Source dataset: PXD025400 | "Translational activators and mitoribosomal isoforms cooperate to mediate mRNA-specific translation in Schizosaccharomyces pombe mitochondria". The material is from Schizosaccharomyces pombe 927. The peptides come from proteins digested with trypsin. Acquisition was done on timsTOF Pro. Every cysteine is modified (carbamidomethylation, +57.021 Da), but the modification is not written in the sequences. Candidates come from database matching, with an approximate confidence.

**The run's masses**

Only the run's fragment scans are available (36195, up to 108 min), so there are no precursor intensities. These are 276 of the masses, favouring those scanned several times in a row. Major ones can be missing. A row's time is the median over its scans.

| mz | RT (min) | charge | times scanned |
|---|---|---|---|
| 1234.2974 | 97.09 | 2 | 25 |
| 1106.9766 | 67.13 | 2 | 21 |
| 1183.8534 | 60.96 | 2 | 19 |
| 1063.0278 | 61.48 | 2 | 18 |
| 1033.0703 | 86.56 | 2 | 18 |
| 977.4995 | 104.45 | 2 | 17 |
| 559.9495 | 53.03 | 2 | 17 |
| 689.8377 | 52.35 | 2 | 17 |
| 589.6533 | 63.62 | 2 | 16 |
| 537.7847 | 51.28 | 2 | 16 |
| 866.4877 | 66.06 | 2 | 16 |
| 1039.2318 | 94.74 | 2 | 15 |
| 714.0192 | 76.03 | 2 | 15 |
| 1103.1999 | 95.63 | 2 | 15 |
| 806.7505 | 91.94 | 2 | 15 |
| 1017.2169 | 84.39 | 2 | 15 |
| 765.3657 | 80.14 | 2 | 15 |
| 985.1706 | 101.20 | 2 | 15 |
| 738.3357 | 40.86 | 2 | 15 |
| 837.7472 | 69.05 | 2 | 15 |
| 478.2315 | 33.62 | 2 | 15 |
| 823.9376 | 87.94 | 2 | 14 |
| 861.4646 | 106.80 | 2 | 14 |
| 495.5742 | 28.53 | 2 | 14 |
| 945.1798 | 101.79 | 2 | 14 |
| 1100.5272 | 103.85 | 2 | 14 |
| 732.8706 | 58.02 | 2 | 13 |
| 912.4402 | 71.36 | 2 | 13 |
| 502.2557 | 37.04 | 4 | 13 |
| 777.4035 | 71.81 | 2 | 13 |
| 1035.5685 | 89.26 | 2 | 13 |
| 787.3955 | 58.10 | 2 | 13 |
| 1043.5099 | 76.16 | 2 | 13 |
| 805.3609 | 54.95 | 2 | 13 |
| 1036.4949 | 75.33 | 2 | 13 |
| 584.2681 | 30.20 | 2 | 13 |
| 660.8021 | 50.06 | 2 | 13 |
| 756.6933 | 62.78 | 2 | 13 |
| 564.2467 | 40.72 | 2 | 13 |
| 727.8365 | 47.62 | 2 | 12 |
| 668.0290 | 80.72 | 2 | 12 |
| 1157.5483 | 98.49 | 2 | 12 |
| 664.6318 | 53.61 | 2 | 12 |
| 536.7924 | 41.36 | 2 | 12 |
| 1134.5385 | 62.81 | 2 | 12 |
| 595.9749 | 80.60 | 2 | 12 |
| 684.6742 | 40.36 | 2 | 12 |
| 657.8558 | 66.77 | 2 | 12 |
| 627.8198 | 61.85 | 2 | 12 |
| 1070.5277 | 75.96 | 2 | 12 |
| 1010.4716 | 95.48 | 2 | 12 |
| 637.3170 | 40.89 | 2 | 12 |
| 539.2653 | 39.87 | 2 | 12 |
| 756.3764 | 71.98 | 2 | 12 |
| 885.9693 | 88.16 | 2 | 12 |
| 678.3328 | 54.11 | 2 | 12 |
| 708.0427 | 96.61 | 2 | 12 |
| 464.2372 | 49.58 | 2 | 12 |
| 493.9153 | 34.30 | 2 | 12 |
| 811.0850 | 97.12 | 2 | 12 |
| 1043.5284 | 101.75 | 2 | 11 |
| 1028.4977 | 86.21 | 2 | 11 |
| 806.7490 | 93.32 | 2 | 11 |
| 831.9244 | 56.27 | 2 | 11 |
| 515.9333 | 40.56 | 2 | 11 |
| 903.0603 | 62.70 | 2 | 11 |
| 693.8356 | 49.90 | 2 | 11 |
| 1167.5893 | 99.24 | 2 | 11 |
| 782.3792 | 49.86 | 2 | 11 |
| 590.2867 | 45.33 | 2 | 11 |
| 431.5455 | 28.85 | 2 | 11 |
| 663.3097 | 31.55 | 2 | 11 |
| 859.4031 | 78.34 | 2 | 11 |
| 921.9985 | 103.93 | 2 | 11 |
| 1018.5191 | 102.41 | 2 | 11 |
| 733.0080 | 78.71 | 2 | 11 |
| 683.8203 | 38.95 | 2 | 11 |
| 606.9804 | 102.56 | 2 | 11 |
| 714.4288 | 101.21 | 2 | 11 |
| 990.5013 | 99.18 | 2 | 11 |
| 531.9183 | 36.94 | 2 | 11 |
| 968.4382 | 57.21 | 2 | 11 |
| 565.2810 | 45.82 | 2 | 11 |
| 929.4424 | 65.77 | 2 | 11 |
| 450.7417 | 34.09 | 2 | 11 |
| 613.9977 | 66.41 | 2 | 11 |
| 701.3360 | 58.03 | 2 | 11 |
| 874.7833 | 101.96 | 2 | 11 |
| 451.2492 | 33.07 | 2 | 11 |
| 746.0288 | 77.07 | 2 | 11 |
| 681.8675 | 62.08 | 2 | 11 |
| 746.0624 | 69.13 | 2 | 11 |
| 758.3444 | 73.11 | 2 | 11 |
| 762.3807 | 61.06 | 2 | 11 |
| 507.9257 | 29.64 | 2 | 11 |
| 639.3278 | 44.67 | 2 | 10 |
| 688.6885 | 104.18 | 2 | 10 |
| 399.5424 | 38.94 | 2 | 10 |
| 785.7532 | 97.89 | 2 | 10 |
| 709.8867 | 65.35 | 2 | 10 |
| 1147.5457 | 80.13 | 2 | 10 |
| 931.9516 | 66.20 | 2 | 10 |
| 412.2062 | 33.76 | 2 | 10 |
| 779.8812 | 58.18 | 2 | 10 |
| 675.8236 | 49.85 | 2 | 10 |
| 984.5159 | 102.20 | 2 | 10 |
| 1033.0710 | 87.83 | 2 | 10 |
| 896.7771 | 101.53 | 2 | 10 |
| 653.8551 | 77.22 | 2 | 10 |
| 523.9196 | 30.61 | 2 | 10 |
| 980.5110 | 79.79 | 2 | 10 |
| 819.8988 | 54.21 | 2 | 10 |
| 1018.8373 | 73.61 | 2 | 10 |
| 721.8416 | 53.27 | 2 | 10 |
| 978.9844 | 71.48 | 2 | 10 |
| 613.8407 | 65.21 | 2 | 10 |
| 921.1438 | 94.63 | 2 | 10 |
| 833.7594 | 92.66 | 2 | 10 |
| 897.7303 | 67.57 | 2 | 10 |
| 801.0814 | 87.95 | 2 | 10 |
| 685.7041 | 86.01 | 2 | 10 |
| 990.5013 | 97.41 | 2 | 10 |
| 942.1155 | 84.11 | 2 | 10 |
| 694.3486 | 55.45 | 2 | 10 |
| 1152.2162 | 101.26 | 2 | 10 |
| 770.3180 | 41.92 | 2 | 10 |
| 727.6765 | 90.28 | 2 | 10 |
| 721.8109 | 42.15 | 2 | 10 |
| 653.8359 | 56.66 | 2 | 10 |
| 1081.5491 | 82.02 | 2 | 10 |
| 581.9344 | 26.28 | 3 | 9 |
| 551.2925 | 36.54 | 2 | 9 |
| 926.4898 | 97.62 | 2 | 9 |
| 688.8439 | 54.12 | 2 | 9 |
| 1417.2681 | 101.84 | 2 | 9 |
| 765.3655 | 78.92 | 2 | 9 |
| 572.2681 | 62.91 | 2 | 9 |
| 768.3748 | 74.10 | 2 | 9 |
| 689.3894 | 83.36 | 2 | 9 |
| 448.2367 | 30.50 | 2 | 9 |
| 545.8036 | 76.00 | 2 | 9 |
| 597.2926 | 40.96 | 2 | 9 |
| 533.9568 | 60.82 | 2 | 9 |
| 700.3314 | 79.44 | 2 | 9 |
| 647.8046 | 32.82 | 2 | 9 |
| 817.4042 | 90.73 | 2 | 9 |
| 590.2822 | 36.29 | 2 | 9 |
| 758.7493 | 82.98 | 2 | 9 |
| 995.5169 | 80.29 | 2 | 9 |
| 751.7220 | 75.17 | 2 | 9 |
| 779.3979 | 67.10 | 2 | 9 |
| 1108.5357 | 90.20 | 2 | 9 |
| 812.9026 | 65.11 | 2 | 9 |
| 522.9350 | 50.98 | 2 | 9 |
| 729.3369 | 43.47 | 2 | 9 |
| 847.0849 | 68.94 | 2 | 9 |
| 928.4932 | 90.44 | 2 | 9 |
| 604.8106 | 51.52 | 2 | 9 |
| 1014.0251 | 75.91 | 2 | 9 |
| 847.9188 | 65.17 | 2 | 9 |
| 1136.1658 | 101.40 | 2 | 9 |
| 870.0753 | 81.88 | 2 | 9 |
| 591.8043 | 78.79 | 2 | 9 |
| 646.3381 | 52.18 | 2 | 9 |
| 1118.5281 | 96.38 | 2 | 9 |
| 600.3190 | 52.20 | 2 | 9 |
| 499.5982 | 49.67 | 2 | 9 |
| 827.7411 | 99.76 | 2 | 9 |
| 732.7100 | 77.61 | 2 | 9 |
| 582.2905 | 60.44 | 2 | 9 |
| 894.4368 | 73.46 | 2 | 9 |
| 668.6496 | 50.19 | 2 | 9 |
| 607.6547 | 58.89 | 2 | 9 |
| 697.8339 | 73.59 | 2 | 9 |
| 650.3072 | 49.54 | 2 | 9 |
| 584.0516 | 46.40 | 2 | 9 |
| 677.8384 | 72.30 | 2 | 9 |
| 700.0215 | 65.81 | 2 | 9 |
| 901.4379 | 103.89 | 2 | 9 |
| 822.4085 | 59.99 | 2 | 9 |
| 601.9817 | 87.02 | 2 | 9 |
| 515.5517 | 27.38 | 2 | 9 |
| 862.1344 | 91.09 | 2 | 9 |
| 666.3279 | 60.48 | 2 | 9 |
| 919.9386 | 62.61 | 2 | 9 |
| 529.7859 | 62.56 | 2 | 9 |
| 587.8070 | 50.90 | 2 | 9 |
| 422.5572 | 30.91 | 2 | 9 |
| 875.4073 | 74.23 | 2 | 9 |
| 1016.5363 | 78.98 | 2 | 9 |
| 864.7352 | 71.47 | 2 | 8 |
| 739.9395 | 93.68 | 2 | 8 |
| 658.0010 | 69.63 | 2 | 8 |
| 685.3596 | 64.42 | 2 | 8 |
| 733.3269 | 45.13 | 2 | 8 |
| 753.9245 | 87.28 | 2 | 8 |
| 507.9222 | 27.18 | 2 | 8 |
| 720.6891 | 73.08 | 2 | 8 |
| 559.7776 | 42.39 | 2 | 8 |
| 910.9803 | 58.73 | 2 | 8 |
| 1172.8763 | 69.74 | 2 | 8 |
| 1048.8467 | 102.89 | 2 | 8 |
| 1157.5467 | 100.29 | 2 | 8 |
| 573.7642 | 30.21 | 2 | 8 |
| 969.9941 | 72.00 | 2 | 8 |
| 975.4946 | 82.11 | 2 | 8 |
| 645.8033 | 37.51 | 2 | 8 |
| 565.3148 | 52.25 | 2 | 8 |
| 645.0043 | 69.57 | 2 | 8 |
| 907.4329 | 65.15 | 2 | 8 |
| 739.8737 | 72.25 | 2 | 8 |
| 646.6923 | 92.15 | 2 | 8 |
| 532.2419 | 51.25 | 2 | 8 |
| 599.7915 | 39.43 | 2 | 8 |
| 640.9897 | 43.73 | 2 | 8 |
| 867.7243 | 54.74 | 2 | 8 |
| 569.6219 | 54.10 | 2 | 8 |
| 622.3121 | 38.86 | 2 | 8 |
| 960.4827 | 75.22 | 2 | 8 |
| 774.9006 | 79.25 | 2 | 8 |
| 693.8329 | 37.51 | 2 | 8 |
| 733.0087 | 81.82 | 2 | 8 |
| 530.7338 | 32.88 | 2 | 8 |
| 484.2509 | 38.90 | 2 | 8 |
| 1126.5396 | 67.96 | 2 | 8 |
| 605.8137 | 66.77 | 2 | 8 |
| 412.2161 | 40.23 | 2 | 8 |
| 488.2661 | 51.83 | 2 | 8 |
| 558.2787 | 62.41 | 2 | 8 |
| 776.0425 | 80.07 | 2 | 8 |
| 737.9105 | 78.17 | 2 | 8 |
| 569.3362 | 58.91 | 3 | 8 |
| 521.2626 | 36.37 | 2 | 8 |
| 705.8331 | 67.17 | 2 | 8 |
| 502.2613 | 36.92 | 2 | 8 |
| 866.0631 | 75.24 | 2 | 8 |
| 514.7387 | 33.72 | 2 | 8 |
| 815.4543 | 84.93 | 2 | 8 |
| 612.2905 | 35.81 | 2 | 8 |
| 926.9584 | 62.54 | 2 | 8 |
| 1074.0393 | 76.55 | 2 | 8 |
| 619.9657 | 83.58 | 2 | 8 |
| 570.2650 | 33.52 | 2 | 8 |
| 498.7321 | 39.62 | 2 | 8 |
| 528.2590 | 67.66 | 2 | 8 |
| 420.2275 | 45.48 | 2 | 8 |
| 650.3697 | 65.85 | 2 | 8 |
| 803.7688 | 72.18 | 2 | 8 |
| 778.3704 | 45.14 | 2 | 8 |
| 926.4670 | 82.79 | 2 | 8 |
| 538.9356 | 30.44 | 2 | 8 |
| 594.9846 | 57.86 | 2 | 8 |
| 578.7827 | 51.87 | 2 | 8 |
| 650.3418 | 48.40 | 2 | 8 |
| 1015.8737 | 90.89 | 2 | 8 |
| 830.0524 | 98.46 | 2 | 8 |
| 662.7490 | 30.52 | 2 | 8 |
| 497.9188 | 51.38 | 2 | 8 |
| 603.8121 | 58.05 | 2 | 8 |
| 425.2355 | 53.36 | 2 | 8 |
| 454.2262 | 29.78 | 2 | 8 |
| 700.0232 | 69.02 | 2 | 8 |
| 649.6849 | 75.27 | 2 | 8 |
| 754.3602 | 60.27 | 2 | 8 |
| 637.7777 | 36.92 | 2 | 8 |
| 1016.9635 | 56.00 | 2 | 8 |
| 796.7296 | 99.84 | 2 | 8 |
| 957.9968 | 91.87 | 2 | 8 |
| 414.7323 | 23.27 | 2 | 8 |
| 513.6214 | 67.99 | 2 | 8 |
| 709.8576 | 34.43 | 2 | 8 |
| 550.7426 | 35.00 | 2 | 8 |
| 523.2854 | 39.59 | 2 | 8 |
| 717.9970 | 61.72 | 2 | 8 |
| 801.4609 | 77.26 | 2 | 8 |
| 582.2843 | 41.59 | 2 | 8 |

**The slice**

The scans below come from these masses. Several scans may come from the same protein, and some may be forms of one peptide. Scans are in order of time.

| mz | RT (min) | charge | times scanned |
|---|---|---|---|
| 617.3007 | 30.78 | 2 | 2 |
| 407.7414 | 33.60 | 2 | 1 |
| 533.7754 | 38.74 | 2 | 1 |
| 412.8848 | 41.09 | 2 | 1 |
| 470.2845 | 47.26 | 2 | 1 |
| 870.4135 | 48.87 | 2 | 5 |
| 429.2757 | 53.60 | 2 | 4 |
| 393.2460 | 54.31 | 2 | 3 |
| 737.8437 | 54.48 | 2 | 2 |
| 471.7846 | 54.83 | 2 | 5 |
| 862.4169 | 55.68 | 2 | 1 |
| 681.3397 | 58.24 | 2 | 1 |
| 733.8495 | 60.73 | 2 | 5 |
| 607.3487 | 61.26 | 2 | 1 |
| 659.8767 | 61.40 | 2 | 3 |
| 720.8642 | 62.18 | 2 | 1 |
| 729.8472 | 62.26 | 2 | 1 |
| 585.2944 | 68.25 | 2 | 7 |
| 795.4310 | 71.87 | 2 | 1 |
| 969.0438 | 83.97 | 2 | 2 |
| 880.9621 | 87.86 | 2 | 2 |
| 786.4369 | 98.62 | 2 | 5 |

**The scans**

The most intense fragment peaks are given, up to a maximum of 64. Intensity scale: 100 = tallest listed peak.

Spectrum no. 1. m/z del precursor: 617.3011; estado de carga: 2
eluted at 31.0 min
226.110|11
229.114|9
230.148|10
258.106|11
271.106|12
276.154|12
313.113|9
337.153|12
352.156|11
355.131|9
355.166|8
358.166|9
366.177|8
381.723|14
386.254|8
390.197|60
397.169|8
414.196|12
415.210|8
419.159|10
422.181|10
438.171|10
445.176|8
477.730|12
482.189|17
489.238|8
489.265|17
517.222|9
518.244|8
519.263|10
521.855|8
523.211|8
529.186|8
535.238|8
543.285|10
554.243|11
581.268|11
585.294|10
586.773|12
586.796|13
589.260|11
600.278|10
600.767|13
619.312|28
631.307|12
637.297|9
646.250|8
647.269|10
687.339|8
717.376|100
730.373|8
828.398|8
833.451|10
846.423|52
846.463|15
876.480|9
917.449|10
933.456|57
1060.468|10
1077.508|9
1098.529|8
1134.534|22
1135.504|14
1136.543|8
Ions assigned:
717.376 → y6
390.197 → y3
933.456 → y8
846.423 → y7
1134.534 → y11
489.265 → y4
276.154 → y2
1060.468 → y10-NH3
1077.508 → y10
517.222 → b6
828.398 → y7-H2O
Possible peptides:
- VGGSSEVEVNEK - 99%

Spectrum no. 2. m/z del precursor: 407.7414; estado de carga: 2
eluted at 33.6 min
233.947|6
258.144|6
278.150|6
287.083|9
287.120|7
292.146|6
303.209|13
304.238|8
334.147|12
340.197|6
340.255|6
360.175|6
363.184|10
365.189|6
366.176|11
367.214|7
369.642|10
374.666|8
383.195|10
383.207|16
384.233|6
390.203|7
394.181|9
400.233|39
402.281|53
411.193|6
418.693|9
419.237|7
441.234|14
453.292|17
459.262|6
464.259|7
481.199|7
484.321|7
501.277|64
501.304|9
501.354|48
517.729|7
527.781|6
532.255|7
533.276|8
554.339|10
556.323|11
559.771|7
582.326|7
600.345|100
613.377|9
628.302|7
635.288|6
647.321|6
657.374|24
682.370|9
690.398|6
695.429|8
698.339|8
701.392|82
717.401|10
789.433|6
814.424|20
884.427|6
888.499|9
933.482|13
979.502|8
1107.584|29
Ions assigned:
600.345 → y5
701.392 → y6
501.277 → y4
400.233 → y3
383.207 → y3-NH3
582.326 → y5-H2O
Possible peptides:
- ITVTPQR - 85%

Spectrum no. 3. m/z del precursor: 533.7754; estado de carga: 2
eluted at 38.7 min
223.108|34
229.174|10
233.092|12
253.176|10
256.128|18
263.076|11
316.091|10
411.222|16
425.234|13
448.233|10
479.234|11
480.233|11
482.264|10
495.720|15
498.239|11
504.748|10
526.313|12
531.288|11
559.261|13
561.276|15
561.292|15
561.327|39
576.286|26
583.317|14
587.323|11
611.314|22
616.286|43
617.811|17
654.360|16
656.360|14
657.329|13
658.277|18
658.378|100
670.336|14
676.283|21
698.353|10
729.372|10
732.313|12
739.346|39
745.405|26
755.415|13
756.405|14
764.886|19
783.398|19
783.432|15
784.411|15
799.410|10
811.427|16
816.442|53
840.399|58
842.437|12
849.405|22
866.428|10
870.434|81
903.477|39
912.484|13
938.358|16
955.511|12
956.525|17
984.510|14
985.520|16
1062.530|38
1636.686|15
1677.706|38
Ions assigned:
658.378 → y6
816.442 → y8
561.327 → y5
903.477 → y9
223.108 → a2
745.405 → y7
256.128 → internal-ASP
411.222 → internal-PALE
559.261 → b6-H2O
233.092 → b2-H2O
799.410 → y8-NH3
Possible peptides:
- YSASPALETK - 99%

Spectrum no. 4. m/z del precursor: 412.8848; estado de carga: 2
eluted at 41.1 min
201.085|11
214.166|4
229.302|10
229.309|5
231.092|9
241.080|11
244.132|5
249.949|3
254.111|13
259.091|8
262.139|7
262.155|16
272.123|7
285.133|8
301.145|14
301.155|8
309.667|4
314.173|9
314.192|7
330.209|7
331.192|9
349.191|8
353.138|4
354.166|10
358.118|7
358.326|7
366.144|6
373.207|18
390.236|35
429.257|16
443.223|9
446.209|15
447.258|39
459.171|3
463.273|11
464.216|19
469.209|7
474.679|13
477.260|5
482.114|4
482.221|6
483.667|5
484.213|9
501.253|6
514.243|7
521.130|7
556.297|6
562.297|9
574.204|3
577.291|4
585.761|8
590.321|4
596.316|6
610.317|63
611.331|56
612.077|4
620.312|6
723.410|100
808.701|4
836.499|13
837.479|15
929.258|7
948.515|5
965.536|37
Ions assigned: none
Possible peptides: unassigned

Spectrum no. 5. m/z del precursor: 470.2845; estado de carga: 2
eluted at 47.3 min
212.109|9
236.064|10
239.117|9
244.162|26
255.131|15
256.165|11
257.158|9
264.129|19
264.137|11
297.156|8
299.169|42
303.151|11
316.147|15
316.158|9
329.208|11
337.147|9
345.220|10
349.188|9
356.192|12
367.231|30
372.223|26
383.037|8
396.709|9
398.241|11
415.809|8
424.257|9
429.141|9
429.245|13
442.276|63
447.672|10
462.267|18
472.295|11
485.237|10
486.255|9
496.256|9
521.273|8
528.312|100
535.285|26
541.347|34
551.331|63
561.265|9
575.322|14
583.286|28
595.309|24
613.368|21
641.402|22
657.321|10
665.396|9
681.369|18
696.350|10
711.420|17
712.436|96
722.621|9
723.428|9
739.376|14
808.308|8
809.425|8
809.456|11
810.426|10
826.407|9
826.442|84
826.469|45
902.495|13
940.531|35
Ions assigned:
528.312 → y6
712.436 → y8
826.469 → y9
299.169 → b3
372.223 → y4
244.162 → y2
641.402 → y7
356.192 → internal-NAIG
809.456 → y9-NH3
Possible peptides:
- LNAIGVGAPK - 99%

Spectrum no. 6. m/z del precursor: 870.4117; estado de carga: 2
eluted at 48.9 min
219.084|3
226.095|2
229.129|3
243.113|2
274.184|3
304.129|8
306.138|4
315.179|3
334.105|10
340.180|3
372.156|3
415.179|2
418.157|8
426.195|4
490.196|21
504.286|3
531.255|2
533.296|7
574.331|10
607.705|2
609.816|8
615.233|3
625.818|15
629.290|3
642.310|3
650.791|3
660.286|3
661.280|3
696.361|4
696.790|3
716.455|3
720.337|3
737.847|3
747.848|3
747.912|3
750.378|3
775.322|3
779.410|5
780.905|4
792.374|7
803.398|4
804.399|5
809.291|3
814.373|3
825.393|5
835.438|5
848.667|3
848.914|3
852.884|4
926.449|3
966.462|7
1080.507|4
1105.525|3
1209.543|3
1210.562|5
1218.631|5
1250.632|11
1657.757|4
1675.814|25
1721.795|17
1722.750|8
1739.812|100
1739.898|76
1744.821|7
Ions assigned:
1739.812 → p
490.196 → b5
625.818 → y10^2
1250.632 → y10
304.129 → b3
792.374 → y13^2
533.296 → y4
825.393 → y6
696.361 → y5
926.449 → y7
814.373 → b8
750.378 → b8-CH4SO
Possible peptides:
- GVM(ox)ADPNLTEYEKEK - 99%

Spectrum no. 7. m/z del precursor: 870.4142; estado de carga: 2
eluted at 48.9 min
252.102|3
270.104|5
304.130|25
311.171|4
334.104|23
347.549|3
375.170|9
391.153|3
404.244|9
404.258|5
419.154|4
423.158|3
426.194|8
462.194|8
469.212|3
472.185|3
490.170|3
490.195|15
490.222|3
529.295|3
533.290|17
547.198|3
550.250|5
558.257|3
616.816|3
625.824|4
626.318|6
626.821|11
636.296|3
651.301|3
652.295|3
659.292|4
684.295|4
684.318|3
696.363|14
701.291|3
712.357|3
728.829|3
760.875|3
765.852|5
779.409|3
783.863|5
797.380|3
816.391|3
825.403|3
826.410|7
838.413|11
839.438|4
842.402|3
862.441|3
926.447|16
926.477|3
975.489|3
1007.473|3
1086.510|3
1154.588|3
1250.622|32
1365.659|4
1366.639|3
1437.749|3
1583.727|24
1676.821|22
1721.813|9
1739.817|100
Same precursor as scan 6 and at about the same time. The peaks in common include scan 6's b3, b5, y4, y5, y6, y7, y10 and y10^2.
Ions assigned:
1739.817 → p
1250.622 → y10
304.130 → b3
1583.727 → y13
533.290 → y4
926.447 → y7
490.195 → b5
696.363 → y5
838.413 → p-CH4SO^2
375.170 → b4
404.244 → y3
550.250 → internal-EYEK
783.863 → y13-NH3^2
311.171 → b4-CH4SO
625.824 → y10^2
1365.659 → y11
701.291 → b7
616.816 → y10-H2O^2
472.185 → b5-H2O
825.403 → y6
Possible peptides:
- GVM(ox)ADPNLTEYEKEK - 99%

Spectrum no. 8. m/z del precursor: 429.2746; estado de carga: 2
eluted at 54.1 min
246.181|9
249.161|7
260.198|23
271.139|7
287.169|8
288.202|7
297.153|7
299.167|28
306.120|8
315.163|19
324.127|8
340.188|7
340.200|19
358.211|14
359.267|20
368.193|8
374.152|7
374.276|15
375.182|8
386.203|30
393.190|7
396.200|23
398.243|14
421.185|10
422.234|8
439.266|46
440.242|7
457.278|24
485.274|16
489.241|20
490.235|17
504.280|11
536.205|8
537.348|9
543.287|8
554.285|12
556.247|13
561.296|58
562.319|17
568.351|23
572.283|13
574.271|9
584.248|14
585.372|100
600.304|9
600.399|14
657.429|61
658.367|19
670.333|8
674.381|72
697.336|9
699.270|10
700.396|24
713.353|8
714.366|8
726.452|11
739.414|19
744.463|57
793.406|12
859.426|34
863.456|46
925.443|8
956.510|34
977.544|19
Ions assigned:
657.429 → y7
744.463 → y8
260.198 → y2
359.267 → y3
315.163 → b4
600.399 → y6
726.452 → y8-H2O
287.169 → a4
297.153 → b4-H2O
Possible peptides:
- LSGGIAVIK - 98%

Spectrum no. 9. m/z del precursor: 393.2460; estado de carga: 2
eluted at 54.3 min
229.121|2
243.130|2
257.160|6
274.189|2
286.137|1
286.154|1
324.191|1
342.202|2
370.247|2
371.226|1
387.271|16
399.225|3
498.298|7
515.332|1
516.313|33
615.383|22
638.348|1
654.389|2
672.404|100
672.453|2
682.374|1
Ions assigned:
672.404 → y6
516.313 → y4
615.383 → y5
387.271 → y3
498.298 → y4-H2O
257.160 → y2-NH3
399.225 → b4
370.247 → y3-NH3
654.389 → y6-H2O
274.189 → y2
342.202 → internal-VEI
229.121 → internal-VE
324.191 → internal-VEI-H2O
Possible peptides:
- LGVEIVR - 99%

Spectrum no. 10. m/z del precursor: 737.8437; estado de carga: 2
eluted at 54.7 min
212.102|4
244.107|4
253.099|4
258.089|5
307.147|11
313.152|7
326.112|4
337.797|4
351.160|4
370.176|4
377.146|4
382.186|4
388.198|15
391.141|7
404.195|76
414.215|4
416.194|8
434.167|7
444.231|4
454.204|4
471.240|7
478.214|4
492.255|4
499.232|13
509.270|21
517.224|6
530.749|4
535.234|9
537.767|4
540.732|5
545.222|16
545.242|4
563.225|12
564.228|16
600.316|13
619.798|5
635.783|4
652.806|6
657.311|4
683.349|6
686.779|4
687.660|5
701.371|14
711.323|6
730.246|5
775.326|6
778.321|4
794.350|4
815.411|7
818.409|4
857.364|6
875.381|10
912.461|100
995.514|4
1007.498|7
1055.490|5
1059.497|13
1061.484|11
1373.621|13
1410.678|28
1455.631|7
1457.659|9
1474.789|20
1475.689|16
Ions assigned:
912.461 → y8
404.195 → y3
509.270 → internal-PNTPV
545.222 → b5-H2O
388.198 → a4
701.371 → y6
600.316 → y5
1373.621 → y12
1059.497 → y9
499.232 → b5-CH4SO
563.225 → b5
307.147 → y2
875.381 → b8
535.234 → a5
416.194 → b4
391.141 → internal-GWM(ox)
313.152 → internal-PNT
815.411 → y7
1007.498 → b10-CH4SO
857.364 → b8-H2O
683.349 → y6-H2O
258.089 → internal-PC
212.102 → b3-H2O
244.107 → internal-GW
Possible peptides:
- TAGWM(ox)PNTPVPCK - 99%

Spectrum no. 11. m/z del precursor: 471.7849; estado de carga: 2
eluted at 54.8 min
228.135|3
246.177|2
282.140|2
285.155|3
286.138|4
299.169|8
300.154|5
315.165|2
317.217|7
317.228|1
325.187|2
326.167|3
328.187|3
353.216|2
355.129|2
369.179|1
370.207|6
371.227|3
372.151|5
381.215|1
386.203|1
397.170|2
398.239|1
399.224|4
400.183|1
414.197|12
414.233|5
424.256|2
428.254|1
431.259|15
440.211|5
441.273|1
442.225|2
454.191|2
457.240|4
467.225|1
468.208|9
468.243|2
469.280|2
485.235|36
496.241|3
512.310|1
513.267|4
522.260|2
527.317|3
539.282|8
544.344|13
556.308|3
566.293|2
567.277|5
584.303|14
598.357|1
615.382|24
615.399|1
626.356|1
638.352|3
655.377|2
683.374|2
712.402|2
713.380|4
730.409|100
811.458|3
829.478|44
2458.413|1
Ions assigned:
730.409 → y7
829.478 → y8
615.382 → y6
431.259 → y4
544.344 → y5
414.197 → internal-DALN
299.169 → internal-ALN
317.217 → y3
370.207 → internal-ALNA
414.233 → y4-NH3
300.154 → internal-DAL
399.224 → b4
286.138 → internal-VDA
713.380 → y7-NH3
228.135 → internal-LN
371.227 → a4
328.187 → b3
527.317 → y5-NH3
811.458 → y8-H2O
285.155 → internal-NAV
246.177 → y2
712.402 → y7-H2O
381.215 → b4-H2O
598.357 → y6-NH3
512.310 → b5
626.356 → b6
398.239 → internal-LNAV
Possible peptides:
- IVDALNAVK - 99%

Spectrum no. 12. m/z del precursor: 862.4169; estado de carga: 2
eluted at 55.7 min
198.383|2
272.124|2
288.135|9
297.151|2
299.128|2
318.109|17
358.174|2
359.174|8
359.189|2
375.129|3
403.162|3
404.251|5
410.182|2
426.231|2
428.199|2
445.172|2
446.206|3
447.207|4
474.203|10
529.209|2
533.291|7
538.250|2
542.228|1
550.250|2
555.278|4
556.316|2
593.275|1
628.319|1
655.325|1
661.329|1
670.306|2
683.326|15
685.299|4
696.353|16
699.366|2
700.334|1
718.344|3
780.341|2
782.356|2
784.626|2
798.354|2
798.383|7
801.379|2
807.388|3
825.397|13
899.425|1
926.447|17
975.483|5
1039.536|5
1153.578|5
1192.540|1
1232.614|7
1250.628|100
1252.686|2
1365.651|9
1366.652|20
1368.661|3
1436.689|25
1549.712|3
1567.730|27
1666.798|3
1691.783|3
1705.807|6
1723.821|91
Against scan 6, the neutral mass is about 15.99 Da lighter. Recurring here: that scan's y4, y5, y6, y7 and y10. Moved by the same mass: that scan's b3 to 288.135, b5 to 474.203, b8 to 798.383.
Ions assigned:
1250.628 → y10
1723.821 → p
1567.730 → y13
1436.689 → y12
318.109 → internal-MAD
926.447 → y7
696.353 → y5
683.326 → y11^2
825.397 → y6
474.203 → b5
288.135 → b3
1365.651 → y11
359.174 → b4
533.291 → y4
1232.614 → y10-H2O
798.383 → b8
404.251 → y3
1039.536 → y8
1153.578 → y9
555.278 → internal-PNLTE
685.299 → b7
1549.712 → y13-H2O
718.344 → internal-PNLTEY
446.206 → a5
1666.798 → y14
807.388 → y6-H2O
426.231 → internal-PNLT
780.341 → b14-H2O^2
550.250 → internal-EYEK
899.425 → b9
Possible peptides:
- GVMADPNLTEYEKEK - 99%

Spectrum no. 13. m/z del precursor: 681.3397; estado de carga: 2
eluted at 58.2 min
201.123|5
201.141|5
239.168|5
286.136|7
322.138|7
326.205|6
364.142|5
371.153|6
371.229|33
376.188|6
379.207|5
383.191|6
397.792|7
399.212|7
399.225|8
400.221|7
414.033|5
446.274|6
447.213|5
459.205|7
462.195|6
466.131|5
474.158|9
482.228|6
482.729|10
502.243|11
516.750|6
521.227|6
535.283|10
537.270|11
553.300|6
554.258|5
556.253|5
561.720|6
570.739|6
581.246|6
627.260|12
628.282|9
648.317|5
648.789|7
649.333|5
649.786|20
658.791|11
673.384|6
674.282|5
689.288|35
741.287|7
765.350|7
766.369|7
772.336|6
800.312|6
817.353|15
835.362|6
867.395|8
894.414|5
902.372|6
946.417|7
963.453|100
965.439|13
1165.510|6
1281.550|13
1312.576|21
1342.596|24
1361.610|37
Ions assigned:
963.453 → y8
689.288 → internal-PTNNFD
371.229 → a4
537.270 → y4
399.225 → b4
286.136 → b3
765.350 → y6
946.417 → y8-NH3
482.228 → y8^2
383.191 → internal-GDIP
Possible peptides:
- LGDIPTNNFDQK - 90%

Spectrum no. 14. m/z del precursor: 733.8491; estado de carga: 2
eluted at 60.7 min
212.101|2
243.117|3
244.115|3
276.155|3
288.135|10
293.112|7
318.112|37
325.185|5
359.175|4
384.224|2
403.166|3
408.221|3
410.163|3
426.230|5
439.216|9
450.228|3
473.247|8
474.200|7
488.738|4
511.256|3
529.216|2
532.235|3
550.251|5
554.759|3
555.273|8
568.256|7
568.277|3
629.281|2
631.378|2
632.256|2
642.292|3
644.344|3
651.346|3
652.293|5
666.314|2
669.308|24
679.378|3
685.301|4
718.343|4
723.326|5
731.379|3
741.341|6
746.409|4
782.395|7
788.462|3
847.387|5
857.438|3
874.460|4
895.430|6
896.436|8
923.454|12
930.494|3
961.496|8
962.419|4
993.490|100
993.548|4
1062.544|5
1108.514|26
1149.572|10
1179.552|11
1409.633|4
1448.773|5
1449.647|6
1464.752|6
Against scan 12, the neutral mass is about 257.14 Da lighter. The peaks in common include that scan's b3, b4, b5 and b7. Moved by the same mass: that scan's y4 to 276.155 (y2 here), y5 to 439.216 (y3 here), y6 to 568.256 (y4 here), y7 to 669.308 (y5 here), y8 to 782.395 (y6 here).
Ions assigned:
993.490 → y8
318.112 → internal-MAD
1108.514 → y9
669.308 → y5
1179.552 → y10
288.135 → b3
439.216 → y3
896.436 → y7
555.273 → internal-PNLTE
782.395 → y6
568.256 → y4
474.200 → b5
293.112 → internal-EY
550.251 → y4-H2O
325.185 → internal-PNL
359.175 → b4
718.343 → internal-PNLTEY
488.738 → y8-NH3^2
685.301 → b7
554.759 → y9^2
276.155 → y2
212.101 → internal-PN
Possible peptides:
- GVMADPNLTEYEK - 99%

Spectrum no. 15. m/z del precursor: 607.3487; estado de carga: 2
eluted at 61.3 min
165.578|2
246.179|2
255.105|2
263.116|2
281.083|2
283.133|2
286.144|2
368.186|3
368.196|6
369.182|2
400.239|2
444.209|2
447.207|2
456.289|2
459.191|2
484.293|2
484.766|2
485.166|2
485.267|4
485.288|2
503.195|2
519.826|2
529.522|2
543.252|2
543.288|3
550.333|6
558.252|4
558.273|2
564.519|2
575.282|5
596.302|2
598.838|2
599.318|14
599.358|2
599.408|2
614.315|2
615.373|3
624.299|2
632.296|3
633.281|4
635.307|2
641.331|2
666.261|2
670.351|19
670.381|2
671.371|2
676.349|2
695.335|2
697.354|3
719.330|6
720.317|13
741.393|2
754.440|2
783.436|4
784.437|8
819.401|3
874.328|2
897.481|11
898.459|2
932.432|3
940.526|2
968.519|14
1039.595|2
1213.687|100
Relative to scan 11, this peptide measures about 271.13 Da heavier. Shared peaks include scan 11's y2 and y6. Shifted by that mass: that scan's b3 to 599.318 (b5 here), b4 to 670.351 (b6 here), b5 to 783.436 (b7 here), b6 to 897.481 (b8 here).
Ions assigned:
1213.687 → p
670.351 → b6
968.519 → b9
599.318 → b5
897.481 → b8
368.196 → b3-NH3
783.436 → b7
615.373 → y6
598.838 → p-NH3^2
246.179 → y2
940.526 → a9
484.766 → b9^2
255.105 → b2-NH3
484.293 → b4
Possible peptides:
- DRIVDALNAVK - 99%

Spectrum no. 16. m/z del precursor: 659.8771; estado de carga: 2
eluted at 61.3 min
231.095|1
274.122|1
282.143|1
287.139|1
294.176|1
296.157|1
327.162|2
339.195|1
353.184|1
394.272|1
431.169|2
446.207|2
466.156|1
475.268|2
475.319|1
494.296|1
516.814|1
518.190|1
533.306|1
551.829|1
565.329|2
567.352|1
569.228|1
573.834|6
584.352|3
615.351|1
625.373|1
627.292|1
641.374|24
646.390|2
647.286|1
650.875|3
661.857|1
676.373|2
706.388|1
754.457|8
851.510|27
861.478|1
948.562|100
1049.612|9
Ions assigned:
948.562 → y10
851.510 → y9
641.374 → y7
1049.612 → y11
754.457 → y8
573.834 → y12^2
584.352 → y6
650.875 → p-H2O^2
353.184 → b4-H2O
615.351 → y13-H2O^2
533.306 → internal-PPIGPA
Possible peptides:
- ATPTPPIGPALGAR - 99%

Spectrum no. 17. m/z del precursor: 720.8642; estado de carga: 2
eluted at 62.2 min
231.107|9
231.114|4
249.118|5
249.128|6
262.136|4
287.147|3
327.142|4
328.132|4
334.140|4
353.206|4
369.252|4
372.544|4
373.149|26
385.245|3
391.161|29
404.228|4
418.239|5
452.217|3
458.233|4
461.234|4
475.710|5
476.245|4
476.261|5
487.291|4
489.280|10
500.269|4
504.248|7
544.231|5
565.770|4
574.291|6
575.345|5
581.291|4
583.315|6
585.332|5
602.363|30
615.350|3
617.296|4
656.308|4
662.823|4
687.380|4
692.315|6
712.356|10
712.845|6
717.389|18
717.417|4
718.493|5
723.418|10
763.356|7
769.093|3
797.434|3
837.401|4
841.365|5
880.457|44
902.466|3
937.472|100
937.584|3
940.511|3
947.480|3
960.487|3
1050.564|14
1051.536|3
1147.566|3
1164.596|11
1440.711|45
Ions assigned:
937.472 → y8
1440.711 → p
880.457 → y7
602.363 → y5
391.161 → b3
373.149 → b3-H2O
717.389 → y6
1050.564 → y9
1164.596 → y10
489.280 → y4
712.356 → p-NH3^2
504.248 → b4
249.128 → a2
574.291 → y10-NH3^2
544.231 → b5-NH3
585.332 → y5-NH3
418.239 → y3
1147.566 → y10-NH3
Possible peptides:
- EFNIGYDIAKDR - 99%

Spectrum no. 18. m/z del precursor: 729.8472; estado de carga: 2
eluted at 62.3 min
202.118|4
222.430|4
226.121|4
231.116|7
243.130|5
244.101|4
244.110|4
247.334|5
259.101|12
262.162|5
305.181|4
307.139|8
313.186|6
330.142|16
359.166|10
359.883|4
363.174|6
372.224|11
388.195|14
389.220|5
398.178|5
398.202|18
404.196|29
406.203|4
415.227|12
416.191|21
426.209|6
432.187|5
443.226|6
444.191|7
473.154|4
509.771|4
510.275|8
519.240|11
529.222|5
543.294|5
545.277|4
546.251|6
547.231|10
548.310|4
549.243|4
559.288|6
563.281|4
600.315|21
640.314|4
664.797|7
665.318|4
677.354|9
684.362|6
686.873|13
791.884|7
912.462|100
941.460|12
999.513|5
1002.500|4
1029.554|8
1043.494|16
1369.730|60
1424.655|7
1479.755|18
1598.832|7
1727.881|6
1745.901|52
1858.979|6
Against scan 10, this peptide measures about 15.99 Da lighter. Recurring here: that scan's b4, y2, y3, y5 and y8. Shifted by that mass: scan 10's b5 to 547.231, y9 to 1043.494.
Ions assigned:
912.462 → y8
404.196 → y3
600.315 → y5
416.191 → b4
1043.494 → y9
388.195 → a4
519.240 → a5
547.231 → b5
307.139 → y2
444.191 → internal-MPNT
398.178 → b4-H2O
529.222 → b5-H2O
202.118 → a3
Possible peptides:
- TAGWMPNTPVPCK - 90%

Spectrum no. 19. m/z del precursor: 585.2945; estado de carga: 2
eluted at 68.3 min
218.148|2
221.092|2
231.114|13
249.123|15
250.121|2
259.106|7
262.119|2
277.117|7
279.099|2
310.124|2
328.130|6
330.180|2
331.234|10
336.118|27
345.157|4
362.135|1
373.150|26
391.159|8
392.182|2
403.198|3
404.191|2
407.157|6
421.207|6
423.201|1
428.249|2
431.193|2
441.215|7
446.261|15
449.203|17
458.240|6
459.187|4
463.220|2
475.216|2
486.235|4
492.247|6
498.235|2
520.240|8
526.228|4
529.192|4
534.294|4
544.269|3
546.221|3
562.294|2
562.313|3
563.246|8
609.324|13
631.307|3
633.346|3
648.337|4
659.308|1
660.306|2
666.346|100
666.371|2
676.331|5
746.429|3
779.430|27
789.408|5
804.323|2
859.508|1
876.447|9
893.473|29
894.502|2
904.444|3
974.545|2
Against scan 17, the neutral mass is about 271.14 Da lighter. Recurring here: scan 17's b3. Moved by the same mass: scan 17's y6 to 446.261 (y4 here), y7 to 609.324 (y5 here), y8 to 666.346 (y6 here), y9 to 779.430 (y7 here), y10 to 893.473 (y8 here).
Ions assigned:
666.346 → y6
893.473 → y8
779.430 → y7
336.118 → internal-GYD
373.150 → b3-H2O
449.203 → internal-IGYD
249.123 → a2
446.261 → y4
609.324 → y5
331.234 → y3
876.447 → y8-NH3
391.159 → b3
259.106 → b2-H2O
277.117 → b2
648.337 → y6-H2O
486.235 → b4-H2O
428.249 → y4-H2O
392.182 → internal-YDI
463.220 → internal-YDIA
218.148 → y2
262.119 → internal-FN
279.099 → internal-YD
221.092 → internal-GY
Possible peptides:
- EFNIGYDIAK - 99%

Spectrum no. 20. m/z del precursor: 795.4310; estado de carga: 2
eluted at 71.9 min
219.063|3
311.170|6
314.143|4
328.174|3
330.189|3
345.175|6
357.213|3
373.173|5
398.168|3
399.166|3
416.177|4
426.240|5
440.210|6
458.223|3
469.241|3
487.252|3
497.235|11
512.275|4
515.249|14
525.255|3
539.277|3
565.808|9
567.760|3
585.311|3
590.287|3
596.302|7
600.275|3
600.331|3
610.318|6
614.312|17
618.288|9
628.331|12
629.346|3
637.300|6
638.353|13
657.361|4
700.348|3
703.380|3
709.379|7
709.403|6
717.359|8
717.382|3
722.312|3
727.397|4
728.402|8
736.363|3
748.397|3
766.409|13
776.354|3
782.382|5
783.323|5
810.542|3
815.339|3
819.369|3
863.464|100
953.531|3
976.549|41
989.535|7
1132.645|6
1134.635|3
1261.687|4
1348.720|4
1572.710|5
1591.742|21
Ions assigned:
863.464 → y9
976.549 → y10
614.312 → b7
515.249 → b6
638.353 → y6
766.409 → y8
497.235 → b6-H2O
596.302 → b7-H2O
709.379 → y7
1132.645 → y12
440.210 → b5-H2O
311.170 → b4-H2O
373.173 → internal-VSEG
1348.720 → y14
1261.687 → y13
727.397 → b8
487.252 → a6
458.223 → b5
748.397 → y8-H2O
Possible peptides:
- AAVSEGVLPGAGTSFVK - 99%

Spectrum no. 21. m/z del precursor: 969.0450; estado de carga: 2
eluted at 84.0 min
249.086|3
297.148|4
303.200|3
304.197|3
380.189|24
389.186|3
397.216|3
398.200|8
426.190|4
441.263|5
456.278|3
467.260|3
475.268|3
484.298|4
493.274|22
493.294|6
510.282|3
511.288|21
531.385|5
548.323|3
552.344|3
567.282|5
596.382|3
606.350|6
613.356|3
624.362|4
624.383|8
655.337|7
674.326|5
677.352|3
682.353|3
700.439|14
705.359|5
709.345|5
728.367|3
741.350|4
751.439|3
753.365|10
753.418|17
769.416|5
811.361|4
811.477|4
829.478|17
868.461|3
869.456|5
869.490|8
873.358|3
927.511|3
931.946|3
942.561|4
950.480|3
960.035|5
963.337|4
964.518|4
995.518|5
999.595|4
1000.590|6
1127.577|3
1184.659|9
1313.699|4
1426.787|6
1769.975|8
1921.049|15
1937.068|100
Ions assigned:
1937.068 → p
380.189 → b4-H2O
493.274 → b5-H2O
511.288 → b5
753.418 → b7
829.478 → y8
700.439 → y7
1184.659 → y12
398.200 → b4
1426.787 → y14
606.350 → b6-H2O
960.035 → p-H2O^2
995.518 → b10
942.561 → y9
1313.699 → y13
624.362 → b6
811.477 → y8-H2O
999.595 → y10
456.278 → internal-QTIL
303.200 → y3
Possible peptides:
- PAQTILENAGLEGNLIVGK - 99%

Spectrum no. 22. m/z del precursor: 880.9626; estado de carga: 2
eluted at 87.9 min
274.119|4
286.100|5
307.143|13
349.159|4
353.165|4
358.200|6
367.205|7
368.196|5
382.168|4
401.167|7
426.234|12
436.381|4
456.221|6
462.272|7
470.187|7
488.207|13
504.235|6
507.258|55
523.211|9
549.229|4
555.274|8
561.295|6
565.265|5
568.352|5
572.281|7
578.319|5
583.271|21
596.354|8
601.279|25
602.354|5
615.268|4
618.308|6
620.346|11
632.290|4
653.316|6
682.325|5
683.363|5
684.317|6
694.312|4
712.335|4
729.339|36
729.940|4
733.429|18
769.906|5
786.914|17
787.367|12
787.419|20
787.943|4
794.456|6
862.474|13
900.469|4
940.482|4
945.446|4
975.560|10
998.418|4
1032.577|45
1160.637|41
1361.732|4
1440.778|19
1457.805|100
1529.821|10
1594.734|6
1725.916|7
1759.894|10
Ions assigned:
1457.805 → y13
507.258 → y4
1032.577 → y9
1160.637 → y10
729.339 → b7
601.279 → b6
583.271 → b6-H2O
787.419 → y14^2+i
1440.778 → y13-NH3
733.429 → y6
786.914 → y14^2
307.143 → y2
488.207 → b5
862.474 → y7
426.234 → internal-PSLQ
620.346 → y5
975.560 → y8
470.187 → b5-H2O
401.167 → b4
286.100 → b3-H2O
Possible peptides:
- STDPSLQGIELLSLCK - 99%

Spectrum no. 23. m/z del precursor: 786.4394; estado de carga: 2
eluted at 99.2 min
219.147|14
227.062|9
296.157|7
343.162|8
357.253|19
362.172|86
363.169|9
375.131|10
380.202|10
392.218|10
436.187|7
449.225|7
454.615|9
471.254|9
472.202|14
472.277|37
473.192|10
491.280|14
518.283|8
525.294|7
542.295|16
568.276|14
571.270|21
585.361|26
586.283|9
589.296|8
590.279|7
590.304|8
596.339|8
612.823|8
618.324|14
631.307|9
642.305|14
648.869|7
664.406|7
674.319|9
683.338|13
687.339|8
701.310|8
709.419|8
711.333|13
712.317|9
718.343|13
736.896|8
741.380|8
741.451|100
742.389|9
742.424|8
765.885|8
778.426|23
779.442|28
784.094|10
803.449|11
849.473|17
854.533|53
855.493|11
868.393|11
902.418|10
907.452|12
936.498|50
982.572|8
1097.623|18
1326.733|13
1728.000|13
Ions assigned:
741.451 → y7
362.172 → b3
854.533 → y8
472.277 → y4
585.361 → y5
357.253 → y3
1097.623 → y10
219.147 → a2
472.202 → internal-DLNE
718.343 → b6
701.310 → b6-NH3
343.162 → internal-DLN
589.296 → b5
Possible peptides:
- FVDLNEIGVLDPLK - 99%

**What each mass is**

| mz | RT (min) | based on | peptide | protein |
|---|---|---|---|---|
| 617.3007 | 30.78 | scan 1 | VGGSSEVEVNEK | hsp60 |
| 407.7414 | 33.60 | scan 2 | ITVTPQR | mrpl19 |
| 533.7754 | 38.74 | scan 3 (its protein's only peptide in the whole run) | YSASPALETK | rpl1701 (rests on one peptide) |
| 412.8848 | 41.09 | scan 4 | unknown | - |
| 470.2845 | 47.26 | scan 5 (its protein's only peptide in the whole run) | LNAIGVGAPK | mcs4 (rests on one peptide) |
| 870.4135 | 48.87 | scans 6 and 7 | GVM(ox)ADPNLTEYEKEK | hsp60 |
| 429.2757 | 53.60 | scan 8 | LSGGIAVIK | hsp60 |
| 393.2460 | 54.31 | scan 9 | LGVEIVR | hsp60 |
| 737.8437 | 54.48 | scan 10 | TAGWM(ox)PNTPVPCK | mrpl19 |
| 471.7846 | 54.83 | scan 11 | IVDALNAVK | hsp60 |
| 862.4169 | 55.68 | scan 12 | GVMADPNLTEYEKEK | hsp60 |
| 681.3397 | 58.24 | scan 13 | LGDIPTNNFDQK | hsp60 |
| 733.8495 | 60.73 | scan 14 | GVMADPNLTEYEK | hsp60 |
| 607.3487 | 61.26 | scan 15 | DRIVDALNAVK | hsp60 |
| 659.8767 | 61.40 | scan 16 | ATPTPPIGPALGAR | mrpl19 |
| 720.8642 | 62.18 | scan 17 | EFNIGYDIAKDR | hsp60 |
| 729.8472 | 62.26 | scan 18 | TAGWMPNTPVPCK | mrpl19 |
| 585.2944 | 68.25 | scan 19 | EFNIGYDIAK | hsp60 |
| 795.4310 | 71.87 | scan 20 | AAVSEGVLPGAGTSFVK | hsp60 |
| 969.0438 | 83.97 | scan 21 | PAQTILENAGLEGNLIVGK | hsp60 |
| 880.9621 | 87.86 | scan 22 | STDPSLQGIELLSLCK | mrpl19 |
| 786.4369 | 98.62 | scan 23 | FVDLNEIGVLDPLK | hsp60 |

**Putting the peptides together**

- Scans 1, 6, 7, 8, 9, 11, 12, 13, 14, 15, 17, 19, 20, 21 and 23: 13 peptides of Heat shock protein 60, mitochondrial (hsp60, Q09864). These scans cover residues 382-396, 404-424, 426-453, 458-476, 482-500 and 508-533 of its 582 residues.
- Scans 2, 10, 16, 18 and 22: 4 peptides of Large ribosomal subunit protein uL11m (mrpl19, Q9UTK2). These scans cover residues 18-31, 46-65 and 114-129 of its 144 residues.